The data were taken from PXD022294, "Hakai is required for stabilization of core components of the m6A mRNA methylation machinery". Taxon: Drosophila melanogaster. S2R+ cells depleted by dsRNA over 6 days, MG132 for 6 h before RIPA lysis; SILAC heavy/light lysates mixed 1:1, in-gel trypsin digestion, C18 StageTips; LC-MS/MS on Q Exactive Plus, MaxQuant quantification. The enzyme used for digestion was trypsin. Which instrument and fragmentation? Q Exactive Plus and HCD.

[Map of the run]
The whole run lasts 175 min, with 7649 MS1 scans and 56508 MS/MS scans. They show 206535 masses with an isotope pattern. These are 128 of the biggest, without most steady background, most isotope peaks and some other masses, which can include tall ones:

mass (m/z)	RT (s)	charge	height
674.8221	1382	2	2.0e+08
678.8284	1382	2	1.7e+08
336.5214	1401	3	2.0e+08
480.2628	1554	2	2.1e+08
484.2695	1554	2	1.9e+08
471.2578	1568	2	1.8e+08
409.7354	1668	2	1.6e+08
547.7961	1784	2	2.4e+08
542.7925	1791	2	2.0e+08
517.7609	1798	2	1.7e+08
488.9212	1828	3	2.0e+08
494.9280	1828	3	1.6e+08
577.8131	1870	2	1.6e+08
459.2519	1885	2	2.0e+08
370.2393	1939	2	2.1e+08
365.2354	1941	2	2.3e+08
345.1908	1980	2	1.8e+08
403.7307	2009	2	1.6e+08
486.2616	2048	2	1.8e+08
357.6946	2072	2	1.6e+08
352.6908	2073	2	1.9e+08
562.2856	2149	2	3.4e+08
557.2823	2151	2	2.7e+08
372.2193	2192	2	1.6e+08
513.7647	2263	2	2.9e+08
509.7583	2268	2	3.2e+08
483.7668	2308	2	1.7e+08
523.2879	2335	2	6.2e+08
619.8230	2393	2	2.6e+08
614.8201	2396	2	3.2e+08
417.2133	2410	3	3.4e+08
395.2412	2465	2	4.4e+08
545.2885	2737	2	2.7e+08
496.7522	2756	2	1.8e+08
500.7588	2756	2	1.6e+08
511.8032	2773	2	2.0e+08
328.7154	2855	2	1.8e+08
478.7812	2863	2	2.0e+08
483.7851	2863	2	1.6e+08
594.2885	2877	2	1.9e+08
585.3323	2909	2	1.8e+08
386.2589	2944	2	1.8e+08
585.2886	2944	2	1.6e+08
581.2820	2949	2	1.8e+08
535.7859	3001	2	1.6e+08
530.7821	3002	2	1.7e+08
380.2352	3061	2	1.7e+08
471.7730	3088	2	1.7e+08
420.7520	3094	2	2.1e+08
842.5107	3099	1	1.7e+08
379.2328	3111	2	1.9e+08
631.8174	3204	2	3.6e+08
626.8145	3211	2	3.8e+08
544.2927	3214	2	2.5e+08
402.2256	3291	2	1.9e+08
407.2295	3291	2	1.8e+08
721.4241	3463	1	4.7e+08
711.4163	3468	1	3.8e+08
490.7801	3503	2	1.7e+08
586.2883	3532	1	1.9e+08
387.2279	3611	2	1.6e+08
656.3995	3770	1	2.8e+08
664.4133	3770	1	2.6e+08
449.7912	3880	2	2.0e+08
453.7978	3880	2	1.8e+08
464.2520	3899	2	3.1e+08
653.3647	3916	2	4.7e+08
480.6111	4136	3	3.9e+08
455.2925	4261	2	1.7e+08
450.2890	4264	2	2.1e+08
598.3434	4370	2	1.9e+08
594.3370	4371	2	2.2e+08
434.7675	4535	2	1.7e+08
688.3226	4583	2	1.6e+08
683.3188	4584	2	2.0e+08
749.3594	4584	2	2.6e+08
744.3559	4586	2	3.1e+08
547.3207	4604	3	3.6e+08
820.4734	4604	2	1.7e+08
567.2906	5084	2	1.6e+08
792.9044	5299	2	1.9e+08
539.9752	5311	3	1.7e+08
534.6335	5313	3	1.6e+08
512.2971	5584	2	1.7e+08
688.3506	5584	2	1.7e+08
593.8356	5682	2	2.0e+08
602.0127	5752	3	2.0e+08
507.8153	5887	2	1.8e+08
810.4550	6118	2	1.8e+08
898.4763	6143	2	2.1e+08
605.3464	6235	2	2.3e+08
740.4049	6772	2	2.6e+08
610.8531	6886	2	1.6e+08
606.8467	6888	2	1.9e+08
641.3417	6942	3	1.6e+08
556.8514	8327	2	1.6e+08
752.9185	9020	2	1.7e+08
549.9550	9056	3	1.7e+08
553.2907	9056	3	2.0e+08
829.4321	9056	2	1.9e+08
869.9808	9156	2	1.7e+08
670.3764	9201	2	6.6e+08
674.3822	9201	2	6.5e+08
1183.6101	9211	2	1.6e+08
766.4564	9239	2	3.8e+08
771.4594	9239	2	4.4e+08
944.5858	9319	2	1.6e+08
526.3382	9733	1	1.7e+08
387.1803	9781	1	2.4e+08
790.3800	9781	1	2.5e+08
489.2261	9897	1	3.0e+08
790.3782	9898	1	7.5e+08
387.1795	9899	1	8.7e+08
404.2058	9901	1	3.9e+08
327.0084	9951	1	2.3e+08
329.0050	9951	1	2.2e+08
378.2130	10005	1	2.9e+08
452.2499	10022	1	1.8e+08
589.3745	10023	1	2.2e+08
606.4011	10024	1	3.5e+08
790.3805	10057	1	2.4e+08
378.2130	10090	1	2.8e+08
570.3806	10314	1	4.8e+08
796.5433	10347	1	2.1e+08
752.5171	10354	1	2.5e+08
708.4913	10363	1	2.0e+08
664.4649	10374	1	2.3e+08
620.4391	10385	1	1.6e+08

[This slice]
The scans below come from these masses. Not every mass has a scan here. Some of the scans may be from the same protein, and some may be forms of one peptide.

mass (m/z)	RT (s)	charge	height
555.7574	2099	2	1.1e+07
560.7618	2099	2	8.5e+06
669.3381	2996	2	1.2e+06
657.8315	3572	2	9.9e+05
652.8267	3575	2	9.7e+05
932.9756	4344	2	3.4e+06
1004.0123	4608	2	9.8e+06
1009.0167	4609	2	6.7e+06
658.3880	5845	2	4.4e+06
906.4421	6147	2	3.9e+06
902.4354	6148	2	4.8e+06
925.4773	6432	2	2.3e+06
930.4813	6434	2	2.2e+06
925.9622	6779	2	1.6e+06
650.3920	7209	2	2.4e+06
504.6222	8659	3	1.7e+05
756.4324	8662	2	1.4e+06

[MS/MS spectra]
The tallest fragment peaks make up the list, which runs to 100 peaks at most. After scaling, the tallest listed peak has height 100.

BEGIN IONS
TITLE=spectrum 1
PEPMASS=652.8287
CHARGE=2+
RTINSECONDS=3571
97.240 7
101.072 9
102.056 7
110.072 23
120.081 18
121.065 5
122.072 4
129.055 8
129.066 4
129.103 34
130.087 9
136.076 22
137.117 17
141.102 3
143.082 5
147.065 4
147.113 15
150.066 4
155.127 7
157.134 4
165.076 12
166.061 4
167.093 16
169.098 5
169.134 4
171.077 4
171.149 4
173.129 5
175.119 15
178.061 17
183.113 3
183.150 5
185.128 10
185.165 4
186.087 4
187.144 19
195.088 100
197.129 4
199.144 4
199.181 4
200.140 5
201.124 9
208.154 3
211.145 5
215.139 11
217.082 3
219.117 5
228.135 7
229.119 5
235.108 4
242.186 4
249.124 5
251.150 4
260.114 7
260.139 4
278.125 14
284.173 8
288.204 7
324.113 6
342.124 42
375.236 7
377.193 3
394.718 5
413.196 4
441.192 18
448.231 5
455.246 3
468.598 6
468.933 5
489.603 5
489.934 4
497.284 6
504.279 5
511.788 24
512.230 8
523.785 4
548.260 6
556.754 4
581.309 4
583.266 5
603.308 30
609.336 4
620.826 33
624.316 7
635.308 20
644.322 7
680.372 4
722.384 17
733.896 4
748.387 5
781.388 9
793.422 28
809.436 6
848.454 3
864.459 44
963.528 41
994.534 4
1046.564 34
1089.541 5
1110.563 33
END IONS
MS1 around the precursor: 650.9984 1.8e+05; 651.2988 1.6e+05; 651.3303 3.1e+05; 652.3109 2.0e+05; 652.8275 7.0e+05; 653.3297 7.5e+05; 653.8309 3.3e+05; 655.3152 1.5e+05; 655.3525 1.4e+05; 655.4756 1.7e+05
Fragment ions:
y1: 175.12
y2: 288.20
y3: 375.24
y4: 504.28
y6: 722.38
y7: 793.42
y8: 864.46
y9: 963.53
y10: 1110.56
y11 2+: 624.32
b2: 195.09
b3: 342.12
b4: 441.19
b5: 512.23
b6: 583.27
y10-CH4SO: 1046.56
b3-CH4SO: 278.13
b3-H2O: 324.11
b4-CH4SO: 377.19
b5-CH4SO: 448.23
a2: 167.09
a4: 413.20
precursor-CH4SO 2+: 620.83
int(AA): 143.08
int(SL-CO): 173.13
int(SL-H2O): 183.11
int(SL): 201.12
int(ES): 217.08
imm. E: 102.06
imm. H: 110.07
imm. F: 120.08
Proposed sequence: GHM(+15.99)VAAAFESLR (secure, 99%)

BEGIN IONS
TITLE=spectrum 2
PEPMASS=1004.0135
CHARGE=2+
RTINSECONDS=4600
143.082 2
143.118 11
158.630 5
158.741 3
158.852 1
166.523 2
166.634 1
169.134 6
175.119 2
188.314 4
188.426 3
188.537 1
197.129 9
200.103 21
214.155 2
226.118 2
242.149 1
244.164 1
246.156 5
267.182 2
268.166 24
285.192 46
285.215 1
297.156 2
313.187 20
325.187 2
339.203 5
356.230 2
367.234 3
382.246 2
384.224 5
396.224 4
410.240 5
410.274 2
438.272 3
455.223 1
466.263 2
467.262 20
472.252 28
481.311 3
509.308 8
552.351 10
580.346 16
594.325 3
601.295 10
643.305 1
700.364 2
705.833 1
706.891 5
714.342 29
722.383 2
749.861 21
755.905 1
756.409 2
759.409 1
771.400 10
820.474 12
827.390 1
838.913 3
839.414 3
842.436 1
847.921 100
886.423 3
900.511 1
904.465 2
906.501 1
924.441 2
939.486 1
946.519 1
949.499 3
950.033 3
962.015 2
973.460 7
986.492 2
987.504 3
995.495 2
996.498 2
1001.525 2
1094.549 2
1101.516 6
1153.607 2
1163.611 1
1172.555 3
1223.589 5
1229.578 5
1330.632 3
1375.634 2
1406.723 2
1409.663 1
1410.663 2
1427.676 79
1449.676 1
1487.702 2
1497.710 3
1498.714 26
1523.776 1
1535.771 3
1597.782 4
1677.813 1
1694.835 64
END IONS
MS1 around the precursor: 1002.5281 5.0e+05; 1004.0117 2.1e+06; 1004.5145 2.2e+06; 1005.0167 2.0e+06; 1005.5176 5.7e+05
Fragment ions:
y1: 175.12
y2: 246.16
y4: 472.25
y5: 601.30
y6: 700.36
y7: 771.40
y8: 886.42
y9: 973.46
y10: 1101.52
y11: 1172.56
y12: 1229.58
y13: 1330.63
y14: 1427.68
y14 2+: 714.34
y15: 1498.71
y15 2+: 749.86
y16: 1597.78
y17: 1694.84
y17 2+: 847.92
y18 2+: 904.47
b2: 143.08
b3: 200.10
b4: 313.19
b5: 410.24
b6: 509.31
b7: 580.35
b11: 906.50
b16: 1406.72
b17: 1535.77
y4-NH3: 455.22
y14-H2O: 1409.66
y14-NH3: 1410.66
y14-NH3 2+: 705.83
y17-NH3: 1677.81
y17-H2O 2+: 838.91
y17-NH3 2+: 839.41
a4: 285.19
a5: 382.25
a6: 481.31
a7: 552.35
precursor-NH3 2+: 995.50
int(PV-CO): 169.13
int(PV): 197.13
int(AGI): 242.15
int(GIP): 268.17
int(AGIP): 339.20
int(GIPV): 367.23
int(PVAPT): 466.26
Proposed sequence: AAGIPVAPTGAQSDAVEPEAR (secure, 99%)

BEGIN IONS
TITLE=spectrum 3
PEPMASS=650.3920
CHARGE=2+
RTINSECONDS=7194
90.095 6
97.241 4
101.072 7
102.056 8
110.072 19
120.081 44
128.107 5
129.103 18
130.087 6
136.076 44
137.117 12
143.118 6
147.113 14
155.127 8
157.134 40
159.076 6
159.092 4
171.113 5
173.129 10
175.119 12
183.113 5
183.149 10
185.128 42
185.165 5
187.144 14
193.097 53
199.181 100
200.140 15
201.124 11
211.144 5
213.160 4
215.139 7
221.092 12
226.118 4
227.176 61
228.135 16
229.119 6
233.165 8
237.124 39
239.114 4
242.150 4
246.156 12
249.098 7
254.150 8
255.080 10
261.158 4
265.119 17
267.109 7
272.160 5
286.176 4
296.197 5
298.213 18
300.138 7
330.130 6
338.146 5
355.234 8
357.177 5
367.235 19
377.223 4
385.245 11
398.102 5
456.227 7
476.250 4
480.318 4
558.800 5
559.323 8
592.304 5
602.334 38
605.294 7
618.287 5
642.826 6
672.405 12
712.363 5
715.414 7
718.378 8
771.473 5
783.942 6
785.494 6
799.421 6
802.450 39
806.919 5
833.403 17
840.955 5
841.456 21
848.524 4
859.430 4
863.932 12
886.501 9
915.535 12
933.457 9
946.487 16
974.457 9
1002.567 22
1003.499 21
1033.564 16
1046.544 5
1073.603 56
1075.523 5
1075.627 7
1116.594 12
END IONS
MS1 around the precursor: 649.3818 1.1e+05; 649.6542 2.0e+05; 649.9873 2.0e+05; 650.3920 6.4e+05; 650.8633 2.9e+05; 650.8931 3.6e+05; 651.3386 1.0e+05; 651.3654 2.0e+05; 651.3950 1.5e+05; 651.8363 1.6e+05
Fragment ions:
y1: 147.11
y3: 377.22
y5: 602.33
y6: 715.41
y7: 802.45
y8: 915.54
y9: 1002.57
y10: 1073.60
b2: 227.18
b3: 298.21
b4: 385.25
y1-H2O: 129.10
y1-NH3: 130.09
b4-H2O: 367.24
b5-H2O: 480.32
a2: 199.18
int(IAS-H2O): 254.15
int(IAS): 272.16
int(PQMV): 456.23
imm. Q: 101.07
Proposed sequence: LIASISLPQMVK (secure, 99%)

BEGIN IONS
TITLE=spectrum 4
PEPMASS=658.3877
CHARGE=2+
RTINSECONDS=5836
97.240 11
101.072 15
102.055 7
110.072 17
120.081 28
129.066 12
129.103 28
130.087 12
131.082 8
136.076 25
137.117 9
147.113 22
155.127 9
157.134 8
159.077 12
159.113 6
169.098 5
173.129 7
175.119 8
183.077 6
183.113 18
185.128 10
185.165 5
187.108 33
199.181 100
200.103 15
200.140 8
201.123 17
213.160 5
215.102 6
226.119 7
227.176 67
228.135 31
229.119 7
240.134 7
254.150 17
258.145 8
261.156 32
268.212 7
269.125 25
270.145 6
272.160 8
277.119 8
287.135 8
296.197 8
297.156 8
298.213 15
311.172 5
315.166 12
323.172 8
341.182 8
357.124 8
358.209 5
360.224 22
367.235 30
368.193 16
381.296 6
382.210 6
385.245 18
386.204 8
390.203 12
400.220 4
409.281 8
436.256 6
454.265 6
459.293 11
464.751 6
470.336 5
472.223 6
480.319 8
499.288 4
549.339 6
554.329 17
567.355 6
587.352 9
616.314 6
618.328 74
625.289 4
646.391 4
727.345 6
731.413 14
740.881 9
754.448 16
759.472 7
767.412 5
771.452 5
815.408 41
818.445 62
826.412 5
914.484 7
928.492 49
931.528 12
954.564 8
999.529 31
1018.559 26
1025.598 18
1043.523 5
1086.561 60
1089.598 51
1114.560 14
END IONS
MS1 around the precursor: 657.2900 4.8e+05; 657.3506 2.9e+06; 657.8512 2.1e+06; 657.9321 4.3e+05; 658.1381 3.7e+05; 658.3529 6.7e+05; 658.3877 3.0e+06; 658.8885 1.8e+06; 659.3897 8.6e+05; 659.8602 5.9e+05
Relative to scan 3, the neutral mass is about 15.99 Da heavier. Recurring here: scan 3's b2, b3, b4 and y1. Shifted by that mass: scan 3's y5 to 618.33, y6 to 731.41, y7 to 818.45, y8 to 931.53, y9 to 1018.56.
Fragment ions:
y1: 147.11
y5: 618.33
y6: 731.41
y7: 818.45
y8: 931.53
y9: 1018.56
y10: 1089.60
b2: 227.18
b3: 298.21
b4: 385.25
y1-H2O: 129.10
y1-NH3: 130.09
y5-CH4SO: 554.33
y7-CH4SO: 754.45
y9-CH4SO: 954.56
y10-CH4SO: 1025.60
b4-H2O: 367.24
b5-H2O: 480.32
b6-H2O: 567.36
a2: 199.18
int(IAS-H2O): 254.15
int(IAS): 272.16
int(PQM(+15.99)V): 472.22
imm. Q: 101.07
Proposed sequence: LIASISLPQM(+15.99)VK (secure, 99%)
Further peaks fit a co-eluting peptide: GAVSALC(+125.05)QVVNK [z=2] - b2 129.07, b3 228.14, y2 261.16, b4 315.17, y3 360.22, b5 386.20, y4 459.29, b6 499.29, y5 587.35, b7 727.35, y6 815.41, y7 928.49, y8 999.53, y9 1086.56

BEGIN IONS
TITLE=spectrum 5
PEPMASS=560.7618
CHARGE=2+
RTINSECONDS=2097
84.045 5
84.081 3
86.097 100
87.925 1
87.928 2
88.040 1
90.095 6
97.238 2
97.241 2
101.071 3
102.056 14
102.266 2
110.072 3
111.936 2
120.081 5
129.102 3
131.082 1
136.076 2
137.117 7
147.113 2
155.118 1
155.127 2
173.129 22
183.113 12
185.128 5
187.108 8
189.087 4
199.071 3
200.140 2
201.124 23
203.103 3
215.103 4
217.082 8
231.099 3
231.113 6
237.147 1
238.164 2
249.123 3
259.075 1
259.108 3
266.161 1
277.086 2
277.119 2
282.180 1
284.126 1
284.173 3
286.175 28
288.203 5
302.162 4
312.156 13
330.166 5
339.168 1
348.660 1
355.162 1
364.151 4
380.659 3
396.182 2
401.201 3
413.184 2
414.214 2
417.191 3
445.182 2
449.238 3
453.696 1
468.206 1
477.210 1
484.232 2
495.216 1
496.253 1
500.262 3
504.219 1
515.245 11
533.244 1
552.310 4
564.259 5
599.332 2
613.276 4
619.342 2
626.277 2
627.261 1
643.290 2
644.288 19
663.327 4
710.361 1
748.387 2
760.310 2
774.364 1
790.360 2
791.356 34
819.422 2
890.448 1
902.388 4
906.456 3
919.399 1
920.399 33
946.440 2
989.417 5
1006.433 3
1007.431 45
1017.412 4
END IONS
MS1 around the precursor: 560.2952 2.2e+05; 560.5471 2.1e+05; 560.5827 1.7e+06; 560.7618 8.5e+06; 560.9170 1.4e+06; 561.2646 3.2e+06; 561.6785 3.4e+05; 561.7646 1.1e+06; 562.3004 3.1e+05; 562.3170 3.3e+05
Fragment ions:
y1: 185.13
y2: 286.18
y3: 401.20
y4: 515.25
y5: 644.29
y6: 791.36
y6 2+: 396.18
y7: 920.40
y8: 1007.43
y8 2+: 504.22
b2: 201.12
b3: 330.17
y4-H2O 2+: 249.12
y5-H2O: 626.28
y5-NH3: 627.26
y7-H2O: 902.39
y8-H2O: 989.42
y8-H2O 2+: 495.22
b2-H2O: 183.11
b3-H2O: 312.16
a2: 173.13
int(SE-CO): 189.09
int(SE-H2O): 199.07
int(SE): 217.08
int(EF-H2O): 259.11
int(EF): 277.12
int(SEF): 364.15
imm. E-H2O: 84.05
imm. L/I: 86.10
imm. D: 88.04
imm. E: 102.06
imm. F: 120.08
Proposed sequence: ISEFENDTR(+10.01) (secure, 99%)

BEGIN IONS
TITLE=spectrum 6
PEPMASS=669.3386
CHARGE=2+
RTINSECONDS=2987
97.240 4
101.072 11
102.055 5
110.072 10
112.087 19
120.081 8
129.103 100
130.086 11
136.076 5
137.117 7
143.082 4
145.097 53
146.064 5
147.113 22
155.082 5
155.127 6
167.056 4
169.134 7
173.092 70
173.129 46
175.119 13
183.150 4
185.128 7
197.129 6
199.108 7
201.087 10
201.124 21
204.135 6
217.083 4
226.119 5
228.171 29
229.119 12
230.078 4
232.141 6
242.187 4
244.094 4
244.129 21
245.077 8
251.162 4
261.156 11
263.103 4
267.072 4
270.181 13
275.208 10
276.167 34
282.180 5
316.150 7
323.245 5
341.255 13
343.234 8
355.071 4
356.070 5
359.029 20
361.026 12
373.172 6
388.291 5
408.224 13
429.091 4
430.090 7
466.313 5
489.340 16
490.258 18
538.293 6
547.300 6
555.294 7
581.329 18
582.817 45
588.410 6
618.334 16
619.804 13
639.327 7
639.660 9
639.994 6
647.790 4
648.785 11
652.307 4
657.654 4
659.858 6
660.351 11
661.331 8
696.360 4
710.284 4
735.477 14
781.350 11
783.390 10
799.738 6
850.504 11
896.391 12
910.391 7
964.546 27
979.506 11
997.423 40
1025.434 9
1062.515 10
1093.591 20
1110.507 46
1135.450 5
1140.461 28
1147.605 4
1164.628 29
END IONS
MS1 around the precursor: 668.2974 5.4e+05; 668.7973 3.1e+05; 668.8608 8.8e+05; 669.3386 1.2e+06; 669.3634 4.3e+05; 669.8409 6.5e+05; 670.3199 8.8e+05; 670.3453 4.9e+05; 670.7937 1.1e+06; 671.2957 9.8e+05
Fragment ions:
y1: 175.12
y2: 276.17
y6: 781.35
y7: 910.39
y8: 997.42
y9: 1110.51
y10 2+: 619.80
b2: 228.17
b3: 341.26
b9: 1062.52
b3-H2O: 323.25
imm. E: 102.06
imm. R-NH3: 112.09
imm. F: 120.08
Proposed sequence: VKISEFENDTR (secure, 98%)
Further peaks fit a co-eluting peptide: TAAENDFVTLKK [z=2] - y1 147.11, b2 173.09, b3 244.13, y2 275.21, b4 373.17, y3 388.29, y4 489.34, y5 588.41, y6 735.48, y7 850.50, y8 964.55, y9 1093.59, y10 1164.63

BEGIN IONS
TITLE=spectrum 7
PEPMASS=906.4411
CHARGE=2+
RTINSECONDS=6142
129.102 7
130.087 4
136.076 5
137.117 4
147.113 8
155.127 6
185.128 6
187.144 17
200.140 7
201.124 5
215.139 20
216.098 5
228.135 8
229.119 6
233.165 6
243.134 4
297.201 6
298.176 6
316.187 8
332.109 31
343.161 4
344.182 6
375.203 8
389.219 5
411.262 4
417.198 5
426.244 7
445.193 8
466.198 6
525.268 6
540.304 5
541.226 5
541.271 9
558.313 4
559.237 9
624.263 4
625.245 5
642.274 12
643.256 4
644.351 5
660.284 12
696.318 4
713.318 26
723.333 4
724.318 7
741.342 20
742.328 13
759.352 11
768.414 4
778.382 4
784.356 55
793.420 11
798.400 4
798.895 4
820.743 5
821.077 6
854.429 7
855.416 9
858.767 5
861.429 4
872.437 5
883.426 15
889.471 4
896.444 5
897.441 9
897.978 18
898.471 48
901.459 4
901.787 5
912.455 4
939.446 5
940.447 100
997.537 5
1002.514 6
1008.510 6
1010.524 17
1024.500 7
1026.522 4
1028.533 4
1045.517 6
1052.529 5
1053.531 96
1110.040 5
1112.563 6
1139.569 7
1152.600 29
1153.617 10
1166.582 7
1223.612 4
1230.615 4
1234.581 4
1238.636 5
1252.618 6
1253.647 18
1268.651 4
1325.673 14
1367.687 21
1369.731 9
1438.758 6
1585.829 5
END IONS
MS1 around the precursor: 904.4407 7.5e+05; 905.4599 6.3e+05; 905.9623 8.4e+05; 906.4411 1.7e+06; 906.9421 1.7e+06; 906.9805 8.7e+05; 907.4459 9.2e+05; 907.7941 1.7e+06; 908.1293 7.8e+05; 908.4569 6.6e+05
Fragment ions:
y1: 155.13
y3: 297.20
y4: 426.24
y5: 541.27
y7: 713.32
y8: 784.36
y9: 883.43
y10: 940.45
y11: 1053.53
y12: 1152.60
y13: 1253.65
y14: 1367.69
y16 2+: 798.40
b3: 332.11
b4: 445.19
b5: 559.24
b6: 660.28
b7: 759.35
b8: 872.44
b10: 1028.53
y1-H2O: 137.12
b5-H2O: 541.23
b6-H2O: 642.27
b6-NH3: 643.26
b7-H2O: 741.34
b7-NH3: 742.33
b8-H2O: 854.43
b8-NH3: 855.42
b10-H2O: 1010.52
b12-NH3: 1139.57
a4: 417.20
precursor-H2O 2+: 897.44
int(LN-CO): 200.14
int(TV): 201.12
int(NT): 216.10
int(LN): 228.14
int(DL): 229.12
int(DLN): 343.16
y16 2+ 13C: 798.90
Proposed sequence: TDDLNTVLGVAGDDEAAK(+8.01) (secure, 99%)

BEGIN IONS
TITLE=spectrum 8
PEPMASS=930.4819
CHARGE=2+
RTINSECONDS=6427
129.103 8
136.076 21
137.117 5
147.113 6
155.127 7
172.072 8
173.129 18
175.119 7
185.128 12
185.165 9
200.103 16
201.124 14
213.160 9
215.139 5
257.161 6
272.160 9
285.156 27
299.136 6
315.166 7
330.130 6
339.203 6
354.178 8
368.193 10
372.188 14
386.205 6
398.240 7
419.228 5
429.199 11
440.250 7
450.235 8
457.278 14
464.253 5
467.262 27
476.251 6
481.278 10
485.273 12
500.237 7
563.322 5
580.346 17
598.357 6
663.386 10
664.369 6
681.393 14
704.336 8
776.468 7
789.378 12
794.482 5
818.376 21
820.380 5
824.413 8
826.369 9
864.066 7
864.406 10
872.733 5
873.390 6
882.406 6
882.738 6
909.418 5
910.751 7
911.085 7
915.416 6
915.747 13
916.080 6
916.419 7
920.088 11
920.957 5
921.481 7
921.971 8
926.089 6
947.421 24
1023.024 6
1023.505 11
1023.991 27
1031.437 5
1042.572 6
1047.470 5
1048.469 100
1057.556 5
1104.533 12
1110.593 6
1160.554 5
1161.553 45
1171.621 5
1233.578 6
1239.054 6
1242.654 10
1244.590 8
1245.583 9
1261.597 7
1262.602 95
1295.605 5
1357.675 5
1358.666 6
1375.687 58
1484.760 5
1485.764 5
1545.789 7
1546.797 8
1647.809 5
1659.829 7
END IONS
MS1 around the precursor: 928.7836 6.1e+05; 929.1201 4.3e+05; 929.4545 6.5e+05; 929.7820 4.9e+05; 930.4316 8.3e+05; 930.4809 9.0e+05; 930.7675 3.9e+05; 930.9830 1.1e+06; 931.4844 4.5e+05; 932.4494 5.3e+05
Fragment ions:
y1: 185.13
y2: 272.16
y3: 419.23
y4: 476.25
y6: 704.34
y7: 818.38
y8: 947.42
y9: 1048.47
y10: 1161.55
y11: 1262.60
y12: 1375.69
y14: 1545.79
y15: 1659.83
b2: 201.12
b3: 315.17
b4: 372.19
b5: 485.27
b6: 598.36
b10: 1042.57
y9-NH3: 1031.44
y11-H2O: 1244.59
y11-NH3: 1245.58
y12-H2O: 1357.68
y12-NH3: 1358.67
b4-H2O: 354.18
b5-H2O: 467.26
b6-H2O: 580.35
b7-H2O: 681.39
b8-H2O: 794.48
a2: 173.13
a5: 457.28
precursor-H2O 2+: 921.48
precursor-NH3 2+: 921.97
int(NG): 172.07
int(LT): 215.14
int(NGL): 285.16
int(NGLL): 398.24
y14 13C: 1546.80
Proposed sequence: TVNGLLTITENNNGFSR(+10.01) (secure, 99%)

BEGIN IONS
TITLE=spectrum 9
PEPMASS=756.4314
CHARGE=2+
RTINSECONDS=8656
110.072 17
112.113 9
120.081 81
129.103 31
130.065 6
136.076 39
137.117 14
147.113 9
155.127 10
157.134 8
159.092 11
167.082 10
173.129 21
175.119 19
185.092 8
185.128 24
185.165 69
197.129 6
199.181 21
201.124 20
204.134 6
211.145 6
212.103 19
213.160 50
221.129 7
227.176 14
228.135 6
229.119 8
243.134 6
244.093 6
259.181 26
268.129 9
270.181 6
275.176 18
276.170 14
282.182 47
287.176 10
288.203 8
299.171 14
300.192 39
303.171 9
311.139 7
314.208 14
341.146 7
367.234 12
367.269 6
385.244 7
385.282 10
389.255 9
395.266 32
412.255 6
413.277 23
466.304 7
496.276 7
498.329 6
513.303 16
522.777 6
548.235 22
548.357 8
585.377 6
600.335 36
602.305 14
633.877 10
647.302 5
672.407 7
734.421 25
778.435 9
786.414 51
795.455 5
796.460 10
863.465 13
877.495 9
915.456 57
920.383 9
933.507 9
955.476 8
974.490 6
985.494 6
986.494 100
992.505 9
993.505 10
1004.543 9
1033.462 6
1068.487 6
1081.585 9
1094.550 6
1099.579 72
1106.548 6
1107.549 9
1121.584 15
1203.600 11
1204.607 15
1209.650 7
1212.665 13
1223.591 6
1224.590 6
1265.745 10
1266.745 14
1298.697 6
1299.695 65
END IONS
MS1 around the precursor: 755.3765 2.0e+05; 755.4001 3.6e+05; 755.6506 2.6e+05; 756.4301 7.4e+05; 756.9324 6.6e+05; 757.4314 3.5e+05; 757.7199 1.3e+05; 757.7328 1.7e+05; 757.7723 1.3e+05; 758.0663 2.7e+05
Fragment ions:
y1: 185.13
y2: 299.17
y3: 412.26
y4: 513.30
y5: 600.34
y6: 786.41
y7: 915.46
y8: 986.49
y9: 1099.58
y10: 1212.67
y11: 1299.70
b2: 213.16
b3: 300.19
b4: 413.28
y4-NH3: 496.28
b3-H2O: 282.18
b4-H2O: 395.27
a2: 185.17
a4: 385.28
int(SI-CO): 173.13
int(IL-CO): 199.18
int(SI): 201.12
int(IL): 227.18
int(LN): 228.14
int(SIL): 314.21
int(SILA): 385.24
imm. W: 159.09
Proposed sequence: IVSILAEWSTLNR(+10.01) (secure, 99%)

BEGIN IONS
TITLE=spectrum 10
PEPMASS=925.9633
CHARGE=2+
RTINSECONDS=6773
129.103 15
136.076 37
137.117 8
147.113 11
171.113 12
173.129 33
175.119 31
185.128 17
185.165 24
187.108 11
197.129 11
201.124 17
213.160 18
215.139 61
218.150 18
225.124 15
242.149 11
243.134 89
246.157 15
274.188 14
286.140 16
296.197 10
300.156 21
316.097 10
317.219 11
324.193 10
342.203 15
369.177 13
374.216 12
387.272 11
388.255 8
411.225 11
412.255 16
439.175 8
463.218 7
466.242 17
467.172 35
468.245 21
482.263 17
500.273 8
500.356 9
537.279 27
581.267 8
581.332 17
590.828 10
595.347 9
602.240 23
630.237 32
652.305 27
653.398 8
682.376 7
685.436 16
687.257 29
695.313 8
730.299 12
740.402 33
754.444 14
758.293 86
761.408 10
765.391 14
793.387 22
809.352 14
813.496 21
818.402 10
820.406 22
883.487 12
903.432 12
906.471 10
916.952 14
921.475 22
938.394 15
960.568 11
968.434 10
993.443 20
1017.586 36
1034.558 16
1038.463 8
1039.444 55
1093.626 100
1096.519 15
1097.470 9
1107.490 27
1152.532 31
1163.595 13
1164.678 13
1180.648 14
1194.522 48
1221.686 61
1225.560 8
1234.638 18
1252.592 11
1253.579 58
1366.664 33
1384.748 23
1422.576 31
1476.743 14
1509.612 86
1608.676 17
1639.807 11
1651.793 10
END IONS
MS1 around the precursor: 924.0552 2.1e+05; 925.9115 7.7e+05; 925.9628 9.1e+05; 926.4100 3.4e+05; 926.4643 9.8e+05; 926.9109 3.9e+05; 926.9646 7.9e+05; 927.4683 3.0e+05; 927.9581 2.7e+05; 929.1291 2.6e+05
Compared with scan 8, this peptide measures about 9.04 Da lighter. The peaks in common include that scan's b2. Moved by the same mass: scan 8's y6 to 695.31, y7 to 809.35, y8 to 938.39, y9 to 1039.44, y10 to 1152.53.
Fragment ions:
y1: 175.12
y4: 466.24
y5: 581.27
y6: 695.31
y7: 809.35
y8: 938.39
y9: 1039.44
y10: 1152.53
y11: 1253.58
y12: 1366.66
b2: 201.12
b5-NH3: 468.25
b6-NH3: 581.33
b7-NH3: 682.38
a2: 173.13
Proposed sequence: TVNGLLTITENNN(+0.98)GFSR (probable, 90%)

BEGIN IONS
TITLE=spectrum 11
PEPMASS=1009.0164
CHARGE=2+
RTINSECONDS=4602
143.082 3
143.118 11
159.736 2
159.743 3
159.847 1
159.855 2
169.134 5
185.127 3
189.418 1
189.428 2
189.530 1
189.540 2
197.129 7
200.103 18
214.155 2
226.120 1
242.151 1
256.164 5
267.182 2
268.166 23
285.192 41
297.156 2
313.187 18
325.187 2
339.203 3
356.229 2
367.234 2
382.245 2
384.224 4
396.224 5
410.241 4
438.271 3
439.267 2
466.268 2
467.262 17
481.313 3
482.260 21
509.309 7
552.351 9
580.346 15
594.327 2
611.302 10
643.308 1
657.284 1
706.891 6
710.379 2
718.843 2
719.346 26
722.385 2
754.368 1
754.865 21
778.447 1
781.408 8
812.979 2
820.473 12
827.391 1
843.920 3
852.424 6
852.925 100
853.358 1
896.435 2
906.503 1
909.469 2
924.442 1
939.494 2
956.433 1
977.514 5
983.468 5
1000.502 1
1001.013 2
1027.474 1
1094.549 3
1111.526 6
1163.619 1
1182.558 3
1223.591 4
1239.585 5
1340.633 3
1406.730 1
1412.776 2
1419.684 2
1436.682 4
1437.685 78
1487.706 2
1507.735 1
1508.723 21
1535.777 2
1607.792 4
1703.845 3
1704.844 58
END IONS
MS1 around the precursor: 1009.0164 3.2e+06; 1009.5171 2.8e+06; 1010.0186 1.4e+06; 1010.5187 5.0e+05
Compared with scan 2, the neutral mass is about 10.01 Da heavier. Recurring here: scan 2's b3, b4, b5, b6, b7, b11, b16 and b17. Shifted by that mass: that scan's y1 to 185.13, y2 to 256.16, y4 to 482.26, y5 to 611.30, y7 to 781.41.
Fragment ions:
y1: 185.13
y2: 256.16
y4: 482.26
y5: 611.30
y7: 781.41
y8: 896.44
y9: 983.47
y10: 1111.53
y11: 1182.56
y12: 1239.59
y13: 1340.63
y14: 1437.69
y14 2+: 719.35
y15: 1508.72
y15 2+: 754.87
y16: 1607.79
y17: 1704.84
y17 2+: 852.93
y18 2+: 909.47
b2: 143.08
b3: 200.10
b4: 313.19
b5: 410.24
b6: 509.31
b7: 580.35
b9: 778.45
b11: 906.50
b16: 1406.73
b17: 1535.78
y14-H2O: 1419.68
y17-H2O 2+: 843.92
a4: 285.19
a5: 382.25
a6: 481.31
a7: 552.35
precursor-NH3 2+: 1000.50
int(PV-CO): 169.13
int(PV): 197.13
int(AGI): 242.15
int(GIP): 268.17
int(AGIP): 339.20
int(GIPV): 367.23
int(PVAPT): 466.27
Proposed sequence: AAGIPVAPTGAQSDAVEPEAR(+10.01) (secure, 99%)

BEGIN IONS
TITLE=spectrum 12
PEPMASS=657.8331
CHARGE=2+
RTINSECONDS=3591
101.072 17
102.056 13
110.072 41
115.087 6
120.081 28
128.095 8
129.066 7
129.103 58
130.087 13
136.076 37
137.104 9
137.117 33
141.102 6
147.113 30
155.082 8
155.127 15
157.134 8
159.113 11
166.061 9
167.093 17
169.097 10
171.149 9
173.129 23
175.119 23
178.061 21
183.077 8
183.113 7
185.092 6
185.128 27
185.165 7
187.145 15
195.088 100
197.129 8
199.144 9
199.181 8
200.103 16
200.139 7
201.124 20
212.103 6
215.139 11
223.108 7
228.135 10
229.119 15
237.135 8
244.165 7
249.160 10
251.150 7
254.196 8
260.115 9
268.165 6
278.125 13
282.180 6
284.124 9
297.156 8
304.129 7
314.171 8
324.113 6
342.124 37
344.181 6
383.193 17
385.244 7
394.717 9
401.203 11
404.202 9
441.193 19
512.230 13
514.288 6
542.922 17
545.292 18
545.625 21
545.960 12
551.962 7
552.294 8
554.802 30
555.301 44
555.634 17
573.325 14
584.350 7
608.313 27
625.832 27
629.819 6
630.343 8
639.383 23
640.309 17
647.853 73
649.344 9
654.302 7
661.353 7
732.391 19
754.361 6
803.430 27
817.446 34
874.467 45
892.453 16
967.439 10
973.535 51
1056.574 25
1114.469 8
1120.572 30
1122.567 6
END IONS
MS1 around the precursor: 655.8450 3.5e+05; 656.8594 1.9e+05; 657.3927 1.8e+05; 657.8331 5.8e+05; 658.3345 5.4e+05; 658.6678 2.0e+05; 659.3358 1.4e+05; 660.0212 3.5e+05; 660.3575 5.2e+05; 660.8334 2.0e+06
Against scan 1, this peptide measures about 10.01 Da heavier. The peaks in common include that scan's b2, b3, b4 and b5. Moved by the same mass: scan 1's y1 to 185.13, y3 to 385.24, y4 to 514.29, y6 to 732.39, y7 to 803.43.
Fragment ions:
y1: 185.13
y3: 385.24
y4: 514.29
y5: 661.35
y6: 732.39
y7: 803.43
y8: 874.47
y9: 973.54
y10: 1120.57
b2: 195.09
b3: 342.12
b4: 441.19
b5: 512.23
b7: 654.30
y10-CH4SO: 1056.57
b3-CH4SO: 278.13
b3-H2O: 324.11
a2: 167.09
precursor-CH4SO 2+: 625.83
imm. E: 102.06
imm. H: 110.07
imm. F: 120.08
Proposed sequence: GHM(+15.99)VAAAFESLR(+10.01) (secure, 99%)

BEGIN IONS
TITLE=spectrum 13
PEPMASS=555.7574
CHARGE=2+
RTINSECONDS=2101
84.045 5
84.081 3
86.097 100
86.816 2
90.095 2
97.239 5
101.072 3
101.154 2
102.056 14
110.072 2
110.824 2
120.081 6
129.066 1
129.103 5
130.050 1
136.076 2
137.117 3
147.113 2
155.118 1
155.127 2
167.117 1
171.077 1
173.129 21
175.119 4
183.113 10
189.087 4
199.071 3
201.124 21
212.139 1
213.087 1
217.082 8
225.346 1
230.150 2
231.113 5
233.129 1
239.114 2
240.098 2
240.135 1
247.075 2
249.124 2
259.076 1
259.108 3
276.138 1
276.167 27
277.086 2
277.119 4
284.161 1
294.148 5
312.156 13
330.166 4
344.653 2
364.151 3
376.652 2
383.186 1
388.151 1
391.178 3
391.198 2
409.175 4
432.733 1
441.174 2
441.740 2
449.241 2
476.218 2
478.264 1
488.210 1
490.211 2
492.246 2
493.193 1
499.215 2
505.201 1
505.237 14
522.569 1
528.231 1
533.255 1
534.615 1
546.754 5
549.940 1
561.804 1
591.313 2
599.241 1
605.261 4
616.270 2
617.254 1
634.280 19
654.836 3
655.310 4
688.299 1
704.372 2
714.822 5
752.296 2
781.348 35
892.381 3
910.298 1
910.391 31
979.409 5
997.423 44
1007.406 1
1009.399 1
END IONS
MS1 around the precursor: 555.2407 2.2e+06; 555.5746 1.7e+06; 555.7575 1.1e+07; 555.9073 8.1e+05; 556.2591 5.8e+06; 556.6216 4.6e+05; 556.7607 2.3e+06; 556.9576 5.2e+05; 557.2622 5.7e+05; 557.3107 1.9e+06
Compared with scan 5, this peptide measures about 10.01 Da lighter. Shared peaks include that scan's b2 and b3. Moved by the same mass: scan 5's y1 to 175.12, y2 to 276.17, y3 to 391.20, y4 to 505.24, y5 to 634.28.
Fragment ions:
y1: 175.12
y2: 276.17
y3: 391.20
y4: 505.24
y5: 634.28
y6: 781.35
y6 2+: 391.18
y7: 910.39
y8: 997.42
y8 2+: 499.22
b2: 201.12
b3: 330.17
y4-NH3: 488.21
y5-H2O: 616.27
y5-NH3: 617.25
y7-H2O: 892.38
y8-H2O: 979.41
y8-H2O 2+: 490.21
b2-H2O: 183.11
b3-H2O: 312.16
a2: 173.13
precursor-H2O 2+: 546.75
int(SE-CO): 189.09
int(SE-H2O): 199.07
int(SE): 217.08
int(EF-CO): 249.12
int(EF-H2O): 259.11
int(EF): 277.12
int(SEF): 364.15
int(SEFE): 493.19
imm. E-H2O: 84.05
imm. L/I: 86.10
imm. E: 102.06
imm. F: 120.08
Proposed sequence: ISEFENDTR (secure, 99%)

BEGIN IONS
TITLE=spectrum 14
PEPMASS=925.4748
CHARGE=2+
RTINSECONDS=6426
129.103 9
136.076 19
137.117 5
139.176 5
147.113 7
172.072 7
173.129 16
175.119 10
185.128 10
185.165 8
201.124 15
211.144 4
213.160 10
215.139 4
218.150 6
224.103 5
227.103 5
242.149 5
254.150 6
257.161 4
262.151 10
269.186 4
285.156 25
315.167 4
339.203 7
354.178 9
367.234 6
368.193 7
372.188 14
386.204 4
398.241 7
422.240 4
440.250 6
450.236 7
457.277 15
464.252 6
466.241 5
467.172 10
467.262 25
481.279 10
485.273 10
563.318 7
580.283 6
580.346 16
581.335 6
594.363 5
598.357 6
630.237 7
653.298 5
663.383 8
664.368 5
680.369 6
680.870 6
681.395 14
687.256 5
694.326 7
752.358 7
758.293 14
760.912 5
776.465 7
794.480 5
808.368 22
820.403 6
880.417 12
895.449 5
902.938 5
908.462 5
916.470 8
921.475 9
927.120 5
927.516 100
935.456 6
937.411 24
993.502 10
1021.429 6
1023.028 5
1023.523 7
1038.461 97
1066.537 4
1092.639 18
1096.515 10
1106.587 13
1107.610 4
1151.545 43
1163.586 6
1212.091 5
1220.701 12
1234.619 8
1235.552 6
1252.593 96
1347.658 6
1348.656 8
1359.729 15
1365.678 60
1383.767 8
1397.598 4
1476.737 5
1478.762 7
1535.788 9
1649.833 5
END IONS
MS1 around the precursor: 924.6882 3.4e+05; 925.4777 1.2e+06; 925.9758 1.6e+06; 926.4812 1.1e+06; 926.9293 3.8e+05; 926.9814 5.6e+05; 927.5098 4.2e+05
Relative to scan 10, the neutral mass is about 0.98 Da lighter. Shared peaks include scan 10's b2, y1 and y4. Moved by the same mass: scan 10's y5 to 580.28, y6 to 694.33, y7 to 808.37, y8 to 937.41, y9 to 1038.46.
Fragment ions:
y1: 175.12
y2: 262.15
y4: 466.24
y5: 580.28
y6: 694.33
y7: 808.37
y8: 937.41
y9: 1038.46
y10: 1151.55
y11: 1252.59
y12: 1365.68
y13: 1478.76
y14: 1535.79
y15: 1649.83
b2: 201.12
b3: 315.17
b4: 372.19
b5: 485.27
b6: 598.36
y9-NH3: 1021.43
y12-H2O: 1347.66
y12-NH3: 1348.66
b4-H2O: 354.18
b5-H2O: 467.26
b6-H2O: 580.35
b6-NH3: 581.34
b7-H2O: 681.40
b8-H2O: 794.48
a2: 173.13
a5: 457.28
precursor-H2O 2+: 916.47
int(NG): 172.07
int(LT): 215.14
int(NGL): 285.16
int(NGLL): 398.24
Proposed sequence: TVNGLLTITENNNGFSR (secure, 99%)

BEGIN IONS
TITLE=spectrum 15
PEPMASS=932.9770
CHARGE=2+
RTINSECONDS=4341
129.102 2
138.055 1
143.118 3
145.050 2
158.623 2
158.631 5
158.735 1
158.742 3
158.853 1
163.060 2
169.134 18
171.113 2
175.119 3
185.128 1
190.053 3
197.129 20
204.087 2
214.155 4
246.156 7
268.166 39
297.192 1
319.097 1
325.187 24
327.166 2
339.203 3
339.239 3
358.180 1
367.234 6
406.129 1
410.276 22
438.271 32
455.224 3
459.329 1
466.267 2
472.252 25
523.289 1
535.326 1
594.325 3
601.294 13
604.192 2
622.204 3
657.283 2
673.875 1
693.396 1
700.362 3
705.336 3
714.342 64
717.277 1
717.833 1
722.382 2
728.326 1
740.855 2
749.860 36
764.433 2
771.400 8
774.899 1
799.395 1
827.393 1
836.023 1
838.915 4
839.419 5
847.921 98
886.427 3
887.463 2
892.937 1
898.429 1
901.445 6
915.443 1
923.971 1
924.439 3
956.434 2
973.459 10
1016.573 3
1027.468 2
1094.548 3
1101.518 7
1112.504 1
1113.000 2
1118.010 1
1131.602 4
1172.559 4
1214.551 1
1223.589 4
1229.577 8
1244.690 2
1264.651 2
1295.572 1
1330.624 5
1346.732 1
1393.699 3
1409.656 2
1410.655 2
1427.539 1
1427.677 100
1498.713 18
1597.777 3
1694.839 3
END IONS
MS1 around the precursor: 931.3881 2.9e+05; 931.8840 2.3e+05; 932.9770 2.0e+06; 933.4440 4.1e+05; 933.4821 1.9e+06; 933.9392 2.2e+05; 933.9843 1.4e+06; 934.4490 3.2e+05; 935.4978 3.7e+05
Against scan 2, this peptide measures about 142.07 Da lighter. The peaks in common include scan 2's y13, y14, y14 2+, y15, y15 2+, y16, y17 and y17 2+. Moved by the same mass: scan 2's b4 to 171.11 (b2 here), b5 to 268.17 (b3 here), b6 to 367.23 (b4 here), b7 to 438.27 (b5 here), b11 to 764.43 (b9 here).
Fragment ions:
y1: 175.12
y2: 246.16
y4: 472.25
y5: 601.29
y6: 700.36
y7: 771.40
y8: 886.43
y9: 973.46
y10: 1101.52
y11: 1172.56
y12: 1229.58
y13: 1330.62
y14: 1427.68
y14 2+: 714.34
y15: 1498.71
y15 2+: 749.86
y16: 1597.78
y16 2+: 799.40
y17: 1694.84
y17 2+: 847.92
b2: 171.11
b3: 268.17
b4: 367.23
b5: 438.27
b6: 535.33
b8: 693.40
b9: 764.43
b12: 1094.55
b14: 1264.65
b15: 1393.70
y4-NH3: 455.22
y9-NH3: 956.43
y14-H2O: 1409.66
y14-NH3: 1410.66
y14-H2O 2+: 705.34
y15-H2O 2+: 740.86
y17-H2O 2+: 838.92
a2: 143.12
a4: 339.24
a5: 410.28
precursor-H2O 2+: 923.97
int(PV-CO): 169.13
int(PV): 197.13
int(APTG): 327.17
int(PVAPT): 466.27
int(PVAPTG): 523.29
y17-H2O 2+ 13C: 839.42
Proposed sequence: GIPVAPTGAQSDAVEPEAR (secure, 99%)

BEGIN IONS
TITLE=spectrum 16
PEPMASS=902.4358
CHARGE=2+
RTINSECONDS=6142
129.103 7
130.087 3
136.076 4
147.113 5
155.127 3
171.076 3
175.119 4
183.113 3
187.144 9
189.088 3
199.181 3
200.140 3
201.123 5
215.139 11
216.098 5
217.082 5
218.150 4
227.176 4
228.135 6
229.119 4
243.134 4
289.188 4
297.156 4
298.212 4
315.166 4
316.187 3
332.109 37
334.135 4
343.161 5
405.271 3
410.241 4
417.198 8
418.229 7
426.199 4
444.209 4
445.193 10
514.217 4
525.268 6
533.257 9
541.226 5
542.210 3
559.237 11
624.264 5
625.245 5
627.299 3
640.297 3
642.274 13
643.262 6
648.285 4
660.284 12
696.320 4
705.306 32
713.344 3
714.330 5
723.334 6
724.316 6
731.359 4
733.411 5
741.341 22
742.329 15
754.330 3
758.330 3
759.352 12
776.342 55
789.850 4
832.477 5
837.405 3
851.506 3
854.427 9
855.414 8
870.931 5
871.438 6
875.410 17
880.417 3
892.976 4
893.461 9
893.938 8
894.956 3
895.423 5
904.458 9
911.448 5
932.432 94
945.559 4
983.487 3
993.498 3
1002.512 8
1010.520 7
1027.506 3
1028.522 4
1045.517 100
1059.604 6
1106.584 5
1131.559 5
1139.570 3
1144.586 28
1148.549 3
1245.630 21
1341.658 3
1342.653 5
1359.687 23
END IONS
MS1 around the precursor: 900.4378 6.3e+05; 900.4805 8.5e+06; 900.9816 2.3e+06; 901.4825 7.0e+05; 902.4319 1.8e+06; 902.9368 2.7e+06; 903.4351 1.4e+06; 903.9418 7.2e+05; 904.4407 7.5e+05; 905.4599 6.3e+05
Compared with scan 7, this peptide measures about 8.01 Da lighter. The peaks in common include scan 7's b3, b4, b5, b6, b7 and b10. Shifted by that mass: that scan's y1 to 147.11, y3 to 289.19, y4 to 418.23, y5 to 533.26, y7 to 705.31.
Fragment ions:
y1: 147.11
y2: 218.15
y3: 289.19
y4: 418.23
y5: 533.26
y6: 648.29
y7: 705.31
y8: 776.34
y9: 875.41
y10: 932.43
y11: 1045.52
y12: 1144.59
y13: 1245.63
y14: 1359.69
b2: 217.08
b3: 332.11
b4: 445.19
b5: 559.24
b6: 660.28
b7: 759.35
b10: 1028.52
y1-H2O: 129.10
y1-NH3: 130.09
y2-H2O: 200.14
y2-NH3: 201.12
y8-H2O: 758.33
y11-H2O: 1027.51
y14-H2O: 1341.66
y14-NH3: 1342.65
b5-H2O: 541.23
b5-NH3: 542.21
b6-H2O: 642.27
b6-NH3: 643.26
b7-H2O: 741.34
b7-NH3: 742.33
b8-H2O: 854.43
b8-NH3: 855.41
b9-H2O: 911.45
b10-H2O: 1010.52
a2: 189.09
a4: 417.20
a7: 731.36
int(NT): 216.10
int(LN): 228.14
int(DL): 229.12
int(NTV-H2O): 297.16
int(NTV): 315.17
int(DLN): 343.16
int(DLNT): 444.21
Proposed sequence: TDDLNTVLGVAGDDEAAK (secure, 99%)

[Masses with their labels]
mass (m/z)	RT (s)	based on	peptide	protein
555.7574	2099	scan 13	ISEFENDTR	GH07286p (Q9VD14)
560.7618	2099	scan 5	ISEFENDTR(+10.01)	GH07286p (Q9VD14)
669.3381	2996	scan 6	VKISEFENDTR	GH07286p (Q9VD14)
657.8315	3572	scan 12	GHM(+15.99)VAAAFESLR(+10.01)	GH07286p (Q9VD14)
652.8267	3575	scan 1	GHM(+15.99)VAAAFESLR	GH07286p (Q9VD14)
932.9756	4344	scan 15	GIPVAPTGAQSDAVEPEAR	GH07286p (Q9VD14)
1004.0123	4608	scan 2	AAGIPVAPTGAQSDAVEPEAR	GH07286p (Q9VD14)
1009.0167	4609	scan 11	AAGIPVAPTGAQSDAVEPEAR(+10.01)	GH07286p (Q9VD14)
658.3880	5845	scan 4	LIASISLPQM(+15.99)VK	GH07286p (Q9VD14)
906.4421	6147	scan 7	TDDLNTVLGVAGDDEAAK(+8.01)	GH07286p (Q9VD14)
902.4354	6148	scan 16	TDDLNTVLGVAGDDEAAK	GH07286p (Q9VD14)
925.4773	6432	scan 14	TVNGLLTITENNNGFSR	GH07286p (Q9VD14)
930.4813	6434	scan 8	TVNGLLTITENNNGFSR(+10.01)	GH07286p (Q9VD14)
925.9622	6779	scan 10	TVNGLLTITENNN(+0.98)GFSR	GH07286p (Q9VD14)
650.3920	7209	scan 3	LIASISLPQMVK	GH07286p (Q9VD14)
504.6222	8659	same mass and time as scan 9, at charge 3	IVSILAEWSTLNR(+10.01)	GH07286p (Q9VD14)
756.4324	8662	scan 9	IVSILAEWSTLNR(+10.01)	GH07286p (Q9VD14)

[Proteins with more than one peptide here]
- Scans 1, 2, 3, 4, 5, 6, 7, 8, 9, 10, 11, 12, 13, 14, 15 and 16: 9 peptides of GH07286p (Dmel\CG13850, Q9VD14). These scans cover residues 27-47, 60-71, 96-112, 118-141 and 178-207 of its 564 residues.